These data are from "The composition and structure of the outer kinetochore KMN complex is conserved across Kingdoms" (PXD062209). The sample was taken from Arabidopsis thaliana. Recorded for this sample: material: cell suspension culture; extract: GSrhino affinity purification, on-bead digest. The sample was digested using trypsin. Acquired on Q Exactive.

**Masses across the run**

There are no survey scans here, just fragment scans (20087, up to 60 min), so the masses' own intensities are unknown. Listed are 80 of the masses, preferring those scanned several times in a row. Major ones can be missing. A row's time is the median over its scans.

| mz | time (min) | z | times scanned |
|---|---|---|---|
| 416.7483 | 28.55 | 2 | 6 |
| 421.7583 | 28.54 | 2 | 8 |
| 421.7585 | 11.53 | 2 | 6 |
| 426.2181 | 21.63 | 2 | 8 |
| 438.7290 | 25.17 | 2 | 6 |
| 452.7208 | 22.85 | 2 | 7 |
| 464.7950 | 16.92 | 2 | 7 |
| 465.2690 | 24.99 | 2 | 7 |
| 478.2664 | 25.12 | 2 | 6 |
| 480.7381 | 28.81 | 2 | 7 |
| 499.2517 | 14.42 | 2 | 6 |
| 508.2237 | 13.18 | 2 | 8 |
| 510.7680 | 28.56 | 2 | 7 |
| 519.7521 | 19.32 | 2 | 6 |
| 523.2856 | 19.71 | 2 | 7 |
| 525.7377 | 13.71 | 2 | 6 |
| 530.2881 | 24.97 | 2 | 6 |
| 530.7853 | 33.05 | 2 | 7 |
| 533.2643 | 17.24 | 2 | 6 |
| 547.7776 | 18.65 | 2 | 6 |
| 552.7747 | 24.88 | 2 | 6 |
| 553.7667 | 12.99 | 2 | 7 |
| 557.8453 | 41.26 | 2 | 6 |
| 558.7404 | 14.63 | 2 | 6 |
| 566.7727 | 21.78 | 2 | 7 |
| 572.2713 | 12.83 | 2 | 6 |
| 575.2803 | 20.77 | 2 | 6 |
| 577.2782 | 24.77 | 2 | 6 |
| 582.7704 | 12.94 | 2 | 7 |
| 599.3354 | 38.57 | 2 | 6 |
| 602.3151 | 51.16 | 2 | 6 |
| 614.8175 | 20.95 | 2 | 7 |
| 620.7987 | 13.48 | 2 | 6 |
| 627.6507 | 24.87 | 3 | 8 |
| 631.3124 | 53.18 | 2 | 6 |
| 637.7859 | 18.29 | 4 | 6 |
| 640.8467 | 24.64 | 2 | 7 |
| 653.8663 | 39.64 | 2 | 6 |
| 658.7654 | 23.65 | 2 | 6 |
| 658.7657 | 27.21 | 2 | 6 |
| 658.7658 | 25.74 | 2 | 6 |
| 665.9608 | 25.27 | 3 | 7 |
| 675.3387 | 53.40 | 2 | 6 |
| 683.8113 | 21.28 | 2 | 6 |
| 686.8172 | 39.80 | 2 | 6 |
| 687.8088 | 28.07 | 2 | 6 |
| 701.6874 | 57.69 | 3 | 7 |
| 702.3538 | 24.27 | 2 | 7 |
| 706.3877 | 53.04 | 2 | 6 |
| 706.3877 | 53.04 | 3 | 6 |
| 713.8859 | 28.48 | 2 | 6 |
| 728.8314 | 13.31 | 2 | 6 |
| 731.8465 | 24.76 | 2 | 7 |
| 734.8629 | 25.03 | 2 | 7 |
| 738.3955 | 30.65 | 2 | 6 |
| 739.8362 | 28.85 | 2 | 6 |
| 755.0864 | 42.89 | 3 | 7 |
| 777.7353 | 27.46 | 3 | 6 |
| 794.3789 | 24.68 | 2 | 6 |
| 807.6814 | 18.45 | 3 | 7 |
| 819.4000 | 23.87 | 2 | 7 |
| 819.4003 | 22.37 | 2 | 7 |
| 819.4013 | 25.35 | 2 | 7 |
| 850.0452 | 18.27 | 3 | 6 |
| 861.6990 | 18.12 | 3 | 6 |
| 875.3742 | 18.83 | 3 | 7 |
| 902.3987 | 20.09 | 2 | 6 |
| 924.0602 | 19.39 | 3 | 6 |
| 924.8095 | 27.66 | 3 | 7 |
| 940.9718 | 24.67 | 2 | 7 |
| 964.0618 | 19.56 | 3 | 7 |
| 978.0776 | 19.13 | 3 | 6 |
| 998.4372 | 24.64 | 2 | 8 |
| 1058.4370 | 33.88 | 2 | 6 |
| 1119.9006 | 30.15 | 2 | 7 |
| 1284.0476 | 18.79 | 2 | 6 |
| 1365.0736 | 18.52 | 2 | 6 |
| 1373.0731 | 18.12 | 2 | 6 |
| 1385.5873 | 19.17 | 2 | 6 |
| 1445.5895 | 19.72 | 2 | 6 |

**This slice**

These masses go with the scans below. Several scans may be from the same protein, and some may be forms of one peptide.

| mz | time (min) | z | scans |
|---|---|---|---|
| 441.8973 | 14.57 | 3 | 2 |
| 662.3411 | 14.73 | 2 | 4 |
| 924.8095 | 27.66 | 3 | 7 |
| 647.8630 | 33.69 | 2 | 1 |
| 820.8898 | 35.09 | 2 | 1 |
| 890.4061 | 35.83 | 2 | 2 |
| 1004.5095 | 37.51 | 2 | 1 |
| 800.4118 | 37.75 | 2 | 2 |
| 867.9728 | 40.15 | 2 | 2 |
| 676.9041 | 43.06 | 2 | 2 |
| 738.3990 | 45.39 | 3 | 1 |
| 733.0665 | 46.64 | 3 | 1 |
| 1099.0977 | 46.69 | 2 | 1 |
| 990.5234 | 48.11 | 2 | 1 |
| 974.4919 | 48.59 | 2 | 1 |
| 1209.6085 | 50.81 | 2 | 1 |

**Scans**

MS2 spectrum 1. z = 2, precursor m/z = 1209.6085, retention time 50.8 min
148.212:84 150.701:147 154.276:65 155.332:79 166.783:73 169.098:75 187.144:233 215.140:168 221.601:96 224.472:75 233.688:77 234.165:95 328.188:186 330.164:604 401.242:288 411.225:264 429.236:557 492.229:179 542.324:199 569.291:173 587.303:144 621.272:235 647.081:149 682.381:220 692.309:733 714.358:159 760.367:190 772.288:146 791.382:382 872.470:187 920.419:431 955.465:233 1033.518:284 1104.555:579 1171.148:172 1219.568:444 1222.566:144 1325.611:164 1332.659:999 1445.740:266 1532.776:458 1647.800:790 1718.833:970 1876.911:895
Possible sequences:
- TIDVLSAADSIIDALEVAEDETK | confident
Source protein: Small-subunit processome Utp12 domain-containing protein (At3g21540, A0A654FBA3)
Peak identities:
  492.229 y4
  621.272 y5
  692.309 y6
  791.382 y7
  920.419 y8
  1033.518 y9
  1104.555 y10
  1219.568 y11
  1332.659 y12
  1445.740 y13
  1532.776 y14
  1647.800 y15
  1718.833 y16
  1876.911 y18
  215.140 b2
  330.164 b3
  429.236 b4
  542.324 b5
  714.358 y13-H2O++
  411.225 b4-H2O
  682.381 b7-H2O
  955.465 b10-H2O
  187.144 a2
  401.242 a4
  328.188 int IDV

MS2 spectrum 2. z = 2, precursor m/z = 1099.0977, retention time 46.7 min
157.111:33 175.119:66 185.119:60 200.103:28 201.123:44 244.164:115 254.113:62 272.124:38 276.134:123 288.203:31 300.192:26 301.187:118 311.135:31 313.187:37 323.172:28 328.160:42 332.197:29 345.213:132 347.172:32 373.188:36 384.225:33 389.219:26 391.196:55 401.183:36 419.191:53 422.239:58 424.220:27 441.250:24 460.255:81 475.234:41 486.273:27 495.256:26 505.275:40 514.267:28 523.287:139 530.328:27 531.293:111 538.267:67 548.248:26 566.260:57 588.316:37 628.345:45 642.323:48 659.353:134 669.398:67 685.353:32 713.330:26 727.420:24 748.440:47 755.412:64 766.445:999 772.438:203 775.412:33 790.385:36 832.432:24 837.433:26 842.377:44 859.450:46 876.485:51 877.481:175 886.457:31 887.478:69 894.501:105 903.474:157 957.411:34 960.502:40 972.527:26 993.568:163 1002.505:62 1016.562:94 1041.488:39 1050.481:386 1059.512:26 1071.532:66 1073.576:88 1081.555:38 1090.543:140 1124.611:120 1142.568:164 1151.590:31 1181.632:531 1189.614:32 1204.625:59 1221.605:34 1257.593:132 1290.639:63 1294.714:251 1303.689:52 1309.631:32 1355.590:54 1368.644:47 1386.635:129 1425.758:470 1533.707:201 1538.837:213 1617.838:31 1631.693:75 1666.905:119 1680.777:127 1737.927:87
Possible sequences:
- ALFQAQIMLGMVQPPQVTPK | confident
Source protein: ESP1 (AXX17_At1g68120, A0A178W8Y4)
Peak identities:
  244.164 y2
  345.213 y3
  669.398 y6
  766.445 y7
  894.501 y8
  993.568 y9
  1124.611 y10
  1181.632 y11
  1294.714 y12
  1425.758 y13
  1538.837 y14
  1666.905 y15
  1737.927 y16
  332.197 b3
  460.255 b4
  531.293 b5
  659.353 b6
  772.438 b7
  903.474 b8
  1016.562 b9
  1073.576 b10
  1204.625 b11
  1303.689 b12
  748.440 y7-H2O
  876.485 y8-H2O
  877.481 y8-NH3
  514.267 b5-NH3
  642.323 b6-NH3
  755.412 b7-NH3
  886.457 b8-NH3
  200.103 int QA
  201.123 int VT
  276.134 int FQ
  313.187 int AQI
  323.172 int QPP
  328.160 int QAQ
  347.172 int FQA
  373.188 int QIM
  389.219 int LFQ
  422.239 int VQPP
  486.273 int QIML
  523.287 int PPQVT

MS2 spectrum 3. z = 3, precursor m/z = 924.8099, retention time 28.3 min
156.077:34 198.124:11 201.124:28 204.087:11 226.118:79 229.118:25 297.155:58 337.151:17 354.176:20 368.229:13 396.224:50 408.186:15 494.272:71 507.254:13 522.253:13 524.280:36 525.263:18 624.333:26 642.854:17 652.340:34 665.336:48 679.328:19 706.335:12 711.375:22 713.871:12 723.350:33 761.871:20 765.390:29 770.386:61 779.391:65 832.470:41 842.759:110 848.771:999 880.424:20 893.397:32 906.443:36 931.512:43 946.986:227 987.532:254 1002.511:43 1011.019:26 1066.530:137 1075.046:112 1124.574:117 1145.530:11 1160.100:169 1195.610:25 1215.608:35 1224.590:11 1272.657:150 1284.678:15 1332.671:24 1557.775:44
Possible sequences: unidentified

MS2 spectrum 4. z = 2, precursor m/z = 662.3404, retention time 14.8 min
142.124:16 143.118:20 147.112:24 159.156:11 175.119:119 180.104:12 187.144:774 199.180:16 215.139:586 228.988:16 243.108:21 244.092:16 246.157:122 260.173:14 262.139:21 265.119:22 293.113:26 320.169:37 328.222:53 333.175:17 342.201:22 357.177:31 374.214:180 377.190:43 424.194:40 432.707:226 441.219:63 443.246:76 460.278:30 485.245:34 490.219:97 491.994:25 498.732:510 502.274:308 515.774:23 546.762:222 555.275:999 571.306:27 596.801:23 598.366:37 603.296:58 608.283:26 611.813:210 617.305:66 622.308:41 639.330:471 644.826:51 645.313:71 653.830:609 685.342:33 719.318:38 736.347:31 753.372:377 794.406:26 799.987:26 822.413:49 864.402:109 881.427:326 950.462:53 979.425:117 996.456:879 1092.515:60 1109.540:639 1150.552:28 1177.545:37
Possible sequences:
- TLIDQNHQQAR | confident
Source protein: ESP1 (AXX17_At1g68120, A0A178W8Y4)
Peak identities:
  175.119 y1
  246.157 y2
  374.214 y3
  502.274 y4
  639.330 y5
  320.169 y5++
  753.372 y6
  377.190 y6++
  881.427 y7
  441.219 y7++
  996.456 y8
  498.732 y8++
  1109.540 y9
  555.275 y9++
  611.813 y10++
  215.139 b2
  328.222 b3
  443.246 b4
  571.306 b5
  685.342 b6
  822.413 b7
  950.462 b8
  485.245 y4-NH3
  622.308 y5-NH3
  736.347 y6-NH3
  864.402 y7-NH3
  432.707 y7-NH3++
  979.425 y8-NH3
  490.219 y8-NH3++
  1092.515 y9-NH3
  546.762 y9-NH3++
  603.296 y10-NH3++
  187.144 a2
  653.830 p-NH3++
  243.108 int QN
  244.092 int DQ
  342.201 int LID
  357.177 int IDQ

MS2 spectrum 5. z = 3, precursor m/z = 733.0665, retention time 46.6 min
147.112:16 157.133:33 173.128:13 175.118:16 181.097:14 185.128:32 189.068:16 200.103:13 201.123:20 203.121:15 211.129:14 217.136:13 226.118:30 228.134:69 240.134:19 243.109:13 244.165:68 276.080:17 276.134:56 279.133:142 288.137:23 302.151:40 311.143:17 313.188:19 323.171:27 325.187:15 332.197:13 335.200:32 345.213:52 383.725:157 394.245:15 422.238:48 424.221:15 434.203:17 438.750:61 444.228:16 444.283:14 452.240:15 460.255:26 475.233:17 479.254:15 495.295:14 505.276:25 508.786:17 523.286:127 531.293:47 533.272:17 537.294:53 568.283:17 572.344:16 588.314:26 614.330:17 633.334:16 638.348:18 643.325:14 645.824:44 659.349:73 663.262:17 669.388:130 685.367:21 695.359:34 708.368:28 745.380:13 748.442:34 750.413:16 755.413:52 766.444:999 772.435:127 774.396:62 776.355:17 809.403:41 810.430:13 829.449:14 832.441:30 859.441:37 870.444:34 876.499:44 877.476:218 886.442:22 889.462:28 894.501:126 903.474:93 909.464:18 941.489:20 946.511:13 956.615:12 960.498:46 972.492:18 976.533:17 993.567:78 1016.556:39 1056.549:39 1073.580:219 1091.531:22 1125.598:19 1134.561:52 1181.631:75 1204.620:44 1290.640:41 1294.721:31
Same neutral mass as scan 2, in a different charge state and at about the same time. Recurring here: scan 2's y2, y3, y6, y7, y8, y9, y11 and y12.
Possible sequences:
- ALFQAQIMLGMVQPPQVTPK | confident
Source protein: ESP1 (AXX17_At1g68120, A0A178W8Y4)
Peak identities:
  147.112 y1
  244.165 y2
  345.213 y3
  444.283 y4
  572.344 y5
  669.388 y6
  335.200 y6++
  766.444 y7
  383.725 y7++
  894.501 y8
  993.567 y9
  1181.631 y11
  1294.721 y12
  185.128 b2
  332.197 b3
  460.255 b4
  531.293 b5
  659.349 b6
  772.435 b7
  903.474 b8
  1016.556 b9
  1073.580 b10
  1204.620 b11
  748.442 y7-H2O
  876.499 y8-H2O
  877.476 y8-NH3
  438.750 y8-H2O++
  976.533 y9-NH3
  755.413 b7-NH3
  886.442 b8-NH3
  1056.549 b10-NH3
  157.133 a2
  173.128 int VT-CO
  189.068 int GM
  200.103 int QA
  201.123 int VT
  226.118 int QP
  228.134 int VQ
  276.134 int FQ
  288.137 int GMV
  302.151 int MLG
  313.188 int AQI
  323.171 int QPP
  325.187 int VQP
  422.238 int VQPP
  444.228 int AQIM
  523.286 int PPQVT

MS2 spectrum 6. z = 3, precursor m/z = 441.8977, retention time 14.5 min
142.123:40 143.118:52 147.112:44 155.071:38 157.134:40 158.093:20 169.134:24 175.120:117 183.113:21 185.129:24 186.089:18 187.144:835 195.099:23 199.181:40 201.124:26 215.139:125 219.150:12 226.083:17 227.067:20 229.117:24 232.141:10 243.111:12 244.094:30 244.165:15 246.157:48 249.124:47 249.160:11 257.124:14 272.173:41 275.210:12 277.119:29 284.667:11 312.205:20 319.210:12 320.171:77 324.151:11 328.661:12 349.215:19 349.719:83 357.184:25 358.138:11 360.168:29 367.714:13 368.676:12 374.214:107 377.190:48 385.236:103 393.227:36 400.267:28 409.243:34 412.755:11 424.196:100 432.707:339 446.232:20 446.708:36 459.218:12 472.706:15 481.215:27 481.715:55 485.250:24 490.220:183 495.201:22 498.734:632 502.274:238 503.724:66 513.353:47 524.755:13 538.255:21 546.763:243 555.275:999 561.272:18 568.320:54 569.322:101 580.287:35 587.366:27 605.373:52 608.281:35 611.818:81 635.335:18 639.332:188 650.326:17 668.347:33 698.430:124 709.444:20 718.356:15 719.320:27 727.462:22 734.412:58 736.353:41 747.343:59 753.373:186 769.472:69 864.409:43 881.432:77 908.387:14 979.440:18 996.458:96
Same neutral mass as scan 4, in a different charge state and at about the same time. Shared peaks include scan 4's y5++, y6, y6++, y7, y8, y8++, y9++ and y10++.
Possible sequences:
- TLIDQNHQQAR | confident
Source protein: ESP1 (AXX17_At1g68120, A0A178W8Y4)
Peak identities:
  175.120 y1
  246.157 y2
  374.214 y3
  502.274 y4
  639.332 y5
  320.171 y5++
  753.373 y6
  377.190 y6++
  881.432 y7
  996.458 y8
  498.734 y8++
  555.275 y9++
  611.818 y10++
  215.139 b2
  158.093 y1-NH3
  357.184 y3-NH3
  485.250 y4-NH3
  736.353 y6-NH3
  368.676 y6-NH3++
  864.409 y7-NH3
  432.707 y7-NH3++
  979.440 y8-NH3
  490.220 y8-NH3++
  546.763 y9-NH3++
  187.144 a2
  201.124 int ID-CO
  229.117 int ID
  244.094 int DQ
  257.124 int QQ
  358.138 int DQN

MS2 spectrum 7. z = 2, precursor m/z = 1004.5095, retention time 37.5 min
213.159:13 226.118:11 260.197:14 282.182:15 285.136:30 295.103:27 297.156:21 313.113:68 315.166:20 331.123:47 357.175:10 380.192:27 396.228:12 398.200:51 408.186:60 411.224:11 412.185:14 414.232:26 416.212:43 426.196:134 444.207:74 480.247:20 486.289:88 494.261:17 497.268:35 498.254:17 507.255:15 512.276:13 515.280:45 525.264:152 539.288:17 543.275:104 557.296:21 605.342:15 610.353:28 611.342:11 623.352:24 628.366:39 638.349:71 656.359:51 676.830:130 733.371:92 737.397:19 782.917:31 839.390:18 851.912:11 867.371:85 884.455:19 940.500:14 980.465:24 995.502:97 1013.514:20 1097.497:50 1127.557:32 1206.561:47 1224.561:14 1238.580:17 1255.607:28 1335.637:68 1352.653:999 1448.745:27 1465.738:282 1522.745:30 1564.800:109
Possible sequences:
- EGGSIVLPQNEFNHPELK | confident
Source protein: Eukaryotic translation initiation factor 3 subunit K (TIF3K1, Q9SZA3)
Peak identities:
  260.197 y2
  486.289 y4
  623.352 y5
  737.397 y6
  884.455 y7
  1013.514 y8
  1127.557 y9
  1255.607 y10
  1352.653 y11
  676.830 y11++
  1465.738 y12
  733.371 y12++
  1564.800 y13
  782.917 y13++
  331.123 b4
  444.207 b5
  543.275 b6
  656.359 b7
  995.502 b10
  1522.745 b14
  605.342 y5-H2O
  1238.580 y10-NH3
  1335.637 y11-NH3
  1448.745 y12-NH3
  313.113 b4-H2O
  426.196 b5-H2O
  525.264 b6-H2O
  638.349 b7-H2O
  416.212 a5
  515.280 a6
  628.366 a7
  213.159 int IV
  226.118 int PQ
  315.166 int GGSI

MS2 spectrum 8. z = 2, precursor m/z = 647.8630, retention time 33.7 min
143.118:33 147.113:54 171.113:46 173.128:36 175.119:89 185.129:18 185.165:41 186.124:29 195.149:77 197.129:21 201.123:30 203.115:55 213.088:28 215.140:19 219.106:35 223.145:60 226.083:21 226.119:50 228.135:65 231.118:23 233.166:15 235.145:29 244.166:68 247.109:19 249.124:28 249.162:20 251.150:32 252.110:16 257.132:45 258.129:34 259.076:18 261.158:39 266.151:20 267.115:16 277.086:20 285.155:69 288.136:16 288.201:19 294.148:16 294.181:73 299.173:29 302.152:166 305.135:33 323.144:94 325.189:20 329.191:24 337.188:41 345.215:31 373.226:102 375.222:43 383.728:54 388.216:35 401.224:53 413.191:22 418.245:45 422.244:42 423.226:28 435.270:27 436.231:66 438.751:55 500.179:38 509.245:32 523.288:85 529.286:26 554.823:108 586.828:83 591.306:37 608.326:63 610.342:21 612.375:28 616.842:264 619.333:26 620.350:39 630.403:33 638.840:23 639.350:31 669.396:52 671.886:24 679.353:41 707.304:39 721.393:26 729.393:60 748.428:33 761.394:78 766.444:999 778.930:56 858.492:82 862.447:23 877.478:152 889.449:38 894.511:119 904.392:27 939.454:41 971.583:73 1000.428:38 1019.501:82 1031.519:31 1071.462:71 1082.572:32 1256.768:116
Against scan 5, this peptide measures about 902.47 Da lighter. Recurring here: that scan's y1, y2, y3, y6, y7, y7++ and y8. Moved by the same mass: scan 5's b10 to 171.113 (b2 here), b11 to 302.152 (b3 here).
Possible sequences:
- LGMVQPPQVTPK | confident
Source protein: ESP1 (AXX17_At1g68120, A0A178W8Y4)
Peak identities:
  147.113 y1
  244.166 y2
  345.215 y3
  669.396 y6
  766.444 y7
  383.728 y7++
  894.511 y8
  171.113 b2
  302.152 b3
  401.224 b4
  529.286 b5
  748.428 y7-H2O
  877.478 y8-NH3
  438.751 y8-H2O++
  608.326 b6-H2O
  143.118 a2
  373.226 a4
  639.350 p-NH3++
  288.136 int GMV
  325.189 int VQP
  422.244 int VQPP
  523.288 int PPQVT

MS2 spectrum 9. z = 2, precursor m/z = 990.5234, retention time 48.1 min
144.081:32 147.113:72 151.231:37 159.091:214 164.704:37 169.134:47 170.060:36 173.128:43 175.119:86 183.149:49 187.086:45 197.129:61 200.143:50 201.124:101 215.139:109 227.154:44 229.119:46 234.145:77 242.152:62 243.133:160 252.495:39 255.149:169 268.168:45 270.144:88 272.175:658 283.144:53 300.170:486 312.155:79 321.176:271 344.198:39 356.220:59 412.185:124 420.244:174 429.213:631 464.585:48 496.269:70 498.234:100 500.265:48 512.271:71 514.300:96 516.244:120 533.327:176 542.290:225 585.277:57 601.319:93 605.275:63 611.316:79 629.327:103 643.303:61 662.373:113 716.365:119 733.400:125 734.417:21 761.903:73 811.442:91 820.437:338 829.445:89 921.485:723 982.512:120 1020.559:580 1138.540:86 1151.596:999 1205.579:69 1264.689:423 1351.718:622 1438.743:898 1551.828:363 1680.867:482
Possible sequences:
- WLELSSLMVTSAELVSSK | confident
Source protein: Eukaryotic translation initiation factor 3 subunit M (F14P3.15, Q8W4A0)
Peak identities:
  147.113 y1
  234.145 y2
  321.176 y3
  420.244 y4
  533.327 y5
  662.373 y6
  733.400 y7
  820.437 y8
  921.485 y9
  1020.559 y10
  1151.596 y11
  1264.689 y12
  1351.718 y13
  1438.743 y14
  1551.828 y15
  1680.867 y16
  300.170 b2
  429.213 b3
  542.290 b4
  629.327 b5
  716.365 b6
  829.445 b7
  611.316 b5-H2O
  811.442 b7-H2O
  272.175 a2
  514.300 a4
  173.128 int LS-CO
  201.124 int LS
  215.139 int LE-CO
  243.133 int LE
  344.198 int LMV
  356.220 int LEL
  159.091 immonium W

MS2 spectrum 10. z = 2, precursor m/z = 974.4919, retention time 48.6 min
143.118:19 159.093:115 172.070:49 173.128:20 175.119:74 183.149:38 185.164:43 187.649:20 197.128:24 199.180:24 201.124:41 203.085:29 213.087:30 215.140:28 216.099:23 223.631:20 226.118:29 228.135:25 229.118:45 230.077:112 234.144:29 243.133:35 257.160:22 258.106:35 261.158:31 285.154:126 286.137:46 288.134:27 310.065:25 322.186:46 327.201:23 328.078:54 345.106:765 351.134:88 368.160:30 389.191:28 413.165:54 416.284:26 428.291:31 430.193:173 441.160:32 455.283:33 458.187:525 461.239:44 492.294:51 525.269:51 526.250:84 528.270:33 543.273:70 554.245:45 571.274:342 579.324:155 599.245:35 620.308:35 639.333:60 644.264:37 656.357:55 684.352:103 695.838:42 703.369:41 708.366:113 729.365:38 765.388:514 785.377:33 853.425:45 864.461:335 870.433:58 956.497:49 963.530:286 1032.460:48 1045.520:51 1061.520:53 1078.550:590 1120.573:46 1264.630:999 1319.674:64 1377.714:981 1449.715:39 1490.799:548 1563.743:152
Possible sequences:
- DNDIILWDVVGESGLFR | confident
Source protein: Small-subunit processome Utp12 domain-containing protein (At3g21540, A0A654FBA3)
Peak identities:
  175.119 y1
  322.186 y2
  492.294 y4
  579.324 y5
  708.366 y6
  765.388 y7
  864.461 y8
  963.530 y9
  1078.550 y10
  1264.630 y11
  1377.714 y12
  1490.799 y13
  230.077 b2
  345.106 b3
  458.187 b4
  571.274 b5
  684.352 b6
  870.433 b7
  1061.520 y10-NH3
  328.078 b3-NH3
  441.160 b4-NH3
  554.245 b5-NH3
  430.193 a4
  543.273 a5
  656.357 a6
  201.124 int DI-CO
  229.118 int DI
  261.158 int LF
  455.283 int DIIL
  159.093 immonium W

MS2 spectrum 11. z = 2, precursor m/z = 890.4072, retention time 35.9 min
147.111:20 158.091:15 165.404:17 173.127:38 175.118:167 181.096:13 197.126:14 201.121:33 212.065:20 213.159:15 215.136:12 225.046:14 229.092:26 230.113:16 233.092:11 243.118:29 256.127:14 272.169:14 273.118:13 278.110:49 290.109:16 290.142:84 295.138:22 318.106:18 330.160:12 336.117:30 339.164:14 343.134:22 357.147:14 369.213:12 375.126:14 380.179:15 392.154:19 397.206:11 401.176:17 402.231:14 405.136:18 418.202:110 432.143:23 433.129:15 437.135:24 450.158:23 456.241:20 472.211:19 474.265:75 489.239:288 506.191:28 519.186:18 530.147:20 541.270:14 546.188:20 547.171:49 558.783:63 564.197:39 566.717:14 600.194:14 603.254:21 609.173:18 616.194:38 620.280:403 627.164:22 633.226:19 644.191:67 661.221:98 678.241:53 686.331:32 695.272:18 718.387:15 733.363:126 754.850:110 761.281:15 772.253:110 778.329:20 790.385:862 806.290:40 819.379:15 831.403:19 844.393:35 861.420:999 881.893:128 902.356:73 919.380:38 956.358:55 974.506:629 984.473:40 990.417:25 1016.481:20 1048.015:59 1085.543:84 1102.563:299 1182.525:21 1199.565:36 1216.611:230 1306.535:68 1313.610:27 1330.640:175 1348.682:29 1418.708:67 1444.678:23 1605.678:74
Possible sequences:
- GDYNNNQLAGLMAQDR | confident
Source protein: ESP1 (AXX17_At1g68120, A0A178W8Y4)
Peak identities:
  175.118 y1
  290.142 y2
  418.202 y3
  489.239 y4
  620.280 y5
  733.363 y6
  790.385 y7
  861.420 y8
  974.506 y9
  1102.563 y10
  1216.611 y11
  1330.640 y12
  1444.678 y13
  336.117 b3
  450.158 b4
  564.197 b5
  678.241 b6
  806.290 b7
  919.380 b8
  990.417 b9
  1605.678 b15
  158.091 y1-NH3
  273.118 y2-NH3
  401.176 y3-NH3
  472.211 y4-NH3
  603.254 y5-NH3
  844.393 y8-NH3
  1085.543 y10-NH3
  1199.565 y11-NH3
  1313.610 y12-NH3
  318.106 b3-H2O
  432.143 b4-H2O
  433.129 b4-NH3
  546.188 b5-H2O
  547.171 b5-NH3
  661.221 b6-NH3
  902.356 b8-NH3
  881.893 p-NH3++
  229.092 int NN
  278.110 int YN
  343.134 int NNN
  357.147 int NNQ
  392.154 int YNN

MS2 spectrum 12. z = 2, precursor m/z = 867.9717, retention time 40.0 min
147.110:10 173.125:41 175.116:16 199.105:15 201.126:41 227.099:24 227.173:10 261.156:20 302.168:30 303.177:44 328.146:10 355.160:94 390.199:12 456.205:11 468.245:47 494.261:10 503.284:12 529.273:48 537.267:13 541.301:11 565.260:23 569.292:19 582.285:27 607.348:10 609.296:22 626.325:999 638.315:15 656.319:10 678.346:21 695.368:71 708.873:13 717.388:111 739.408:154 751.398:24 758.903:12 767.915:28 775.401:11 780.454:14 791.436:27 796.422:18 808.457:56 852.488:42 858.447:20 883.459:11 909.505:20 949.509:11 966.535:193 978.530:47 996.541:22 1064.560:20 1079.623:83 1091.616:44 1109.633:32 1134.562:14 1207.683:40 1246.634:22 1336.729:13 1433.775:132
Possible sequences:
- SLTPEQINLLPPEQR | confident
Source protein: ESP1 (AXX17_At1g68120, A0A178W8Y4)
Peak identities:
  175.116 y1
  303.177 y2
  529.273 y4
  626.325 y5
  739.408 y6
  852.488 y7
  966.535 y8
  1079.623 y9
  1207.683 y10
  1336.729 y11
  1433.775 y12
  717.388 y12++
  767.915 y13++
  201.126 b2
  302.168 b3
  656.319 b6
  883.459 b8
  996.541 b9
  1109.633 b10
  609.296 y5-NH3
  949.509 y8-NH3
  708.873 y12-NH3++
  758.903 y13-H2O++
  638.315 b6-H2O
  751.398 b7-H2O
  978.530 b9-H2O
  1091.616 b10-H2O
  173.125 a2
  355.160 int PEQ
  468.245 int PEQI
  582.285 int PEQIN
  695.368 int PEQINL

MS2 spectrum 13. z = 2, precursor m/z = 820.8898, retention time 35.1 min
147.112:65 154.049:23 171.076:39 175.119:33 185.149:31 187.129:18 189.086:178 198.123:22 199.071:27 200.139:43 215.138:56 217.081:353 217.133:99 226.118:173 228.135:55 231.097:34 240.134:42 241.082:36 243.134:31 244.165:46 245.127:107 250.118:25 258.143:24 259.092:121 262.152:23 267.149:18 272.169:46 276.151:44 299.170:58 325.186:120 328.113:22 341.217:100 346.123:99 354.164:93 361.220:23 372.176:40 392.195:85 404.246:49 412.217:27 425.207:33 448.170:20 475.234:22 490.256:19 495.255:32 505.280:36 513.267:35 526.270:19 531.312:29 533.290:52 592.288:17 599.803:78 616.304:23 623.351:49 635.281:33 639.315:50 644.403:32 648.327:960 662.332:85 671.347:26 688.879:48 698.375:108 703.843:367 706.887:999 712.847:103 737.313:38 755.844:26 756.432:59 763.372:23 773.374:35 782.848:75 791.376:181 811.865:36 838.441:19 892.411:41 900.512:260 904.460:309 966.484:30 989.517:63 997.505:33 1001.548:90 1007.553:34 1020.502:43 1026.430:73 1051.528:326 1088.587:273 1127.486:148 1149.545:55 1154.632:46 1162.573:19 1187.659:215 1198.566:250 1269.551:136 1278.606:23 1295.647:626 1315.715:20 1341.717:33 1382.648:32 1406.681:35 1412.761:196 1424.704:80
Possible sequences:
- SEEPFFLEEEKEK | confident
Source protein: Small-subunit processome Utp12 domain-containing protein (At3g21540, A0A654FBA3)
Peak identities:
  147.112 y1
  276.151 y2
  404.246 y3
  533.290 y4
  662.332 y5
  791.376 y6
  904.460 y7
  1051.528 y8
  526.270 y8++
  599.803 y9++
  1295.647 y10
  648.327 y10++
  1424.704 y11
  712.847 y11++
  217.081 b2
  346.123 b3
  737.313 b6
  258.143 y2-H2O
  773.374 y6-H2O
  1278.606 y10-NH3
  639.315 y10-H2O++
  1406.681 y11-H2O
  703.843 y11-H2O++
  199.071 b2-H2O
  328.113 b3-H2O
  189.086 a2
  215.138 int LE-CO
  217.133 int PF-CO
  231.097 int EE-CO
  241.082 int EE-H2O
  243.134 int LE
  245.127 int PF
  259.092 int EE
  354.164 int LEE-H2O
  372.176 int LEE
  392.195 int PFF
  505.280 int PFFL

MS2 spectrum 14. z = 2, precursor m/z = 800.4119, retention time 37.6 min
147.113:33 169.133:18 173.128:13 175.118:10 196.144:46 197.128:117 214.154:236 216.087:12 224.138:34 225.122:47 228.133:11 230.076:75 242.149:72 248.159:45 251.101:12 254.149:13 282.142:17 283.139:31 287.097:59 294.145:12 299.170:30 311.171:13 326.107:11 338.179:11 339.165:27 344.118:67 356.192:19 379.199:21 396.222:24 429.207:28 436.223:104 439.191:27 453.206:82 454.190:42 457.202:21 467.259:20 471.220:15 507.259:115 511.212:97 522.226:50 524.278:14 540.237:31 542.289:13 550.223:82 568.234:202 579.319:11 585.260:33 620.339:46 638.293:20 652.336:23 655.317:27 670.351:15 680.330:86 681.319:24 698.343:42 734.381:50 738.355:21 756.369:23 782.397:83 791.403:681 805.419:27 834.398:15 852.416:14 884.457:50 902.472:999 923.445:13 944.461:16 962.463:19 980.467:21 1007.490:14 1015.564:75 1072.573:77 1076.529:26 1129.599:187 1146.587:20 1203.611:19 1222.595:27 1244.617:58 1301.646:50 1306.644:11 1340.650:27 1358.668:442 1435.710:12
Possible sequences:
- QIGGDGGLPANLAGMTK | confident
Source protein: ESP1 (AXX17_At1g68120, A0A178W8Y4)
Peak identities:
  147.113 y1
  248.159 y2
  379.199 y3
  436.223 y4
  507.259 y5
  620.339 y6
  734.381 y7
  805.419 y8
  902.472 y9
  1015.564 y10
  1072.573 y11
  1129.599 y12
  1244.617 y13
  1301.646 y14
  1358.668 y15
  242.149 b2
  299.170 b3
  356.192 b4
  471.220 b5
  585.260 b7
  698.343 b8
  980.467 b11
  884.457 y9-H2O
  1340.650 y15-H2O
  224.138 b2-H2O
  225.122 b2-NH3
  282.142 b3-NH3
  338.179 b4-H2O
  339.165 b4-NH3
  453.206 b5-H2O
  454.190 b5-NH3
  511.212 b6-NH3
  568.234 b7-NH3
  680.330 b8-H2O
  681.319 b8-NH3
  962.463 b11-H2O
  1076.529 b12-NH3
  1146.587 b13-H2O
  1203.611 b14-H2O
  214.154 a2
  670.351 a8
  791.403 p-H2O++
  228.133 int NL
  230.076 int GGD
  283.139 int PAN
  287.097 int GGDG
  396.222 int LPAN
  467.259 int PANLA
  524.278 int PANLAG

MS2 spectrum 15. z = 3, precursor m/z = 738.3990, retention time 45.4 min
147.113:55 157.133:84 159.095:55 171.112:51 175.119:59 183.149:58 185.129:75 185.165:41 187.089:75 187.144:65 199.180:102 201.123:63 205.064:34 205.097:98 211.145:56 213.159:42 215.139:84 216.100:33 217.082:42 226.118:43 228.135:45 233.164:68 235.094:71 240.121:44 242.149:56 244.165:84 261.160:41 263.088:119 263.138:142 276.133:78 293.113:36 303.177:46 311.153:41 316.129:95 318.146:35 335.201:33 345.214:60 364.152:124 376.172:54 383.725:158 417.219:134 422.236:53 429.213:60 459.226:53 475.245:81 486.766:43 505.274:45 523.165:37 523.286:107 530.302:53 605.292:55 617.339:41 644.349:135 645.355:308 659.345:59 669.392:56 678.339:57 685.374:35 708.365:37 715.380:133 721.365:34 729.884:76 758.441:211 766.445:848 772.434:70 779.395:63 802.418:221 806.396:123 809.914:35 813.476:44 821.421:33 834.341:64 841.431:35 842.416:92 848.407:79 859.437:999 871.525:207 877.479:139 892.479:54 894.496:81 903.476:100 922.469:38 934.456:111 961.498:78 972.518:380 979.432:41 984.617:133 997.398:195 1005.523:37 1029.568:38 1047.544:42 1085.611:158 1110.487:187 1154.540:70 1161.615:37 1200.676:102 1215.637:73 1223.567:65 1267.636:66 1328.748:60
Relative to scan 2, the neutral mass is about 15.99 Da heavier. The peaks in common include scan 2's b6, b7, b8, y2, y3, y6, y7 and y8.
Possible sequences:
- ALFQAQIMLGM[+15.9949]VQPPQVTPK | fairly confident
Source protein: ESP1 (AXX17_At1g68120, A0A178W8Y4)
Peak identities:
  147.113 y1
  244.165 y2
  345.214 y3
  669.392 y6
  335.201 y6++
  766.445 y7
  383.725 y7++
  894.496 y8
  877.479 y16++
  185.129 b2
  659.345 b6
  772.434 b7
  903.476 b8
  157.133 a2

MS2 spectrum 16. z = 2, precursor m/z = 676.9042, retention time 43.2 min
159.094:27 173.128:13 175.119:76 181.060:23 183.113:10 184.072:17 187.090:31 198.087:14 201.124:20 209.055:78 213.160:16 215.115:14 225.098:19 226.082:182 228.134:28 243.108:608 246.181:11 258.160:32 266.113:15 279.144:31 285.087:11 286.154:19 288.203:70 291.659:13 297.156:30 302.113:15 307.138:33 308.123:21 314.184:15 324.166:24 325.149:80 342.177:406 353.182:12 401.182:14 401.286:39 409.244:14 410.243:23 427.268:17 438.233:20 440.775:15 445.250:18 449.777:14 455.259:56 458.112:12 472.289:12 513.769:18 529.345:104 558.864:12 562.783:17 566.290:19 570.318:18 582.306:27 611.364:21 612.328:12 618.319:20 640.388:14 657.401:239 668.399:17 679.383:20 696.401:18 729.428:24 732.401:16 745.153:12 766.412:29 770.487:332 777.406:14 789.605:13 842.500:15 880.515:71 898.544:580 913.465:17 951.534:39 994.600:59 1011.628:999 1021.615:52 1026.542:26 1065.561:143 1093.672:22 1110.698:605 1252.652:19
Possible sequences:
- NQVLQLQQILR | confident
Source protein: ESP1 (AXX17_At1g68120, A0A178W8Y4)
Peak identities:
  175.119 y1
  288.203 y2
  401.286 y3
  529.345 y4
  657.401 y5
  770.487 y6
  898.544 y7
  449.777 y7++
  1011.628 y8
  1110.698 y9
  243.108 b2
  342.177 b3
  455.259 b4
  696.401 b6
  994.600 y8-NH3
  1093.672 y9-NH3
  611.364 y10-NH3++
  225.098 b2-H2O
  226.082 b2-NH3
  324.166 b3-H2O
  325.149 b3-NH3
  438.233 b4-NH3
  566.290 b5-NH3
  215.115 a2
  314.184 a3
  427.268 a4
  213.160 int VL
  228.134 int QV

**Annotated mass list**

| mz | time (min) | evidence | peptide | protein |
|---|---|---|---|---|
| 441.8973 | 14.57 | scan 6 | TLIDQNHQQAR | ESP1 (A0A178W8Y4) |
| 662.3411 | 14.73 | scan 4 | TLIDQNHQQAR | ESP1 (A0A178W8Y4) |
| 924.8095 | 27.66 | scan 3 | unassigned | - |
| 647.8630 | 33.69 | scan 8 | LGMVQPPQVTPK | ESP1 (A0A178W8Y4) |
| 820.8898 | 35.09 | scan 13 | SEEPFFLEEEKEK | Small-subunit processome Utp12 domain-containing protein (A0A654FBA3) |
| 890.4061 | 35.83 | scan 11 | GDYNNNQLAGLMAQDR | ESP1 (A0A178W8Y4) |
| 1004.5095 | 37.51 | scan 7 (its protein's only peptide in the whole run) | EGGSIVLPQNEFNHPELK | TIF3K1 (rests on one peptide) |
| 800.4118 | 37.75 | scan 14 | QIGGDGGLPANLAGMTK | ESP1 (A0A178W8Y4) |
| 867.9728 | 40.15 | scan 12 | SLTPEQINLLPPEQR | ESP1 (A0A178W8Y4) |
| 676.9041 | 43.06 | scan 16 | NQVLQLQQILR | ESP1 (A0A178W8Y4) |
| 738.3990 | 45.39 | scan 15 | ALFQAQIMLGM[+15.9949]VQPPQVTPK | ESP1 (A0A178W8Y4) |
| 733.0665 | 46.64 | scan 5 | ALFQAQIMLGMVQPPQVTPK | ESP1 (A0A178W8Y4) |
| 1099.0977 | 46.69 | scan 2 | ALFQAQIMLGMVQPPQVTPK | ESP1 (A0A178W8Y4) |
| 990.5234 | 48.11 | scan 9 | WLELSSLMVTSAELVSSK | F14P3.15 |
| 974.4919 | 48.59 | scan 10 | DNDIILWDVVGESGLFR | Small-subunit processome Utp12 domain-containing protein (A0A654FBA3) |
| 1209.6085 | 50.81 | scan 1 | TIDVLSAADSIIDALEVAEDETK | Small-subunit processome Utp12 domain-containing protein (A0A654FBA3) |

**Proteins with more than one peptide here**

- Scans 1, 10 and 13: 3 peptides of Small-subunit processome Utp12 domain-containing protein (At3g21540, A0A654FBA3). These scans cover residues 127-143, 696-708 and 745-767 of its 955 residues.
- Scans 2, 4, 5, 6, 8, 11, 12, 14, 15 and 16: 7 peptides of ESP1 (AXX17_At1g68120, A0A178W8Y4). These scans cover residues 5-21, 33-43, 55-74, 291-306 and 362-387 of its 388 residues.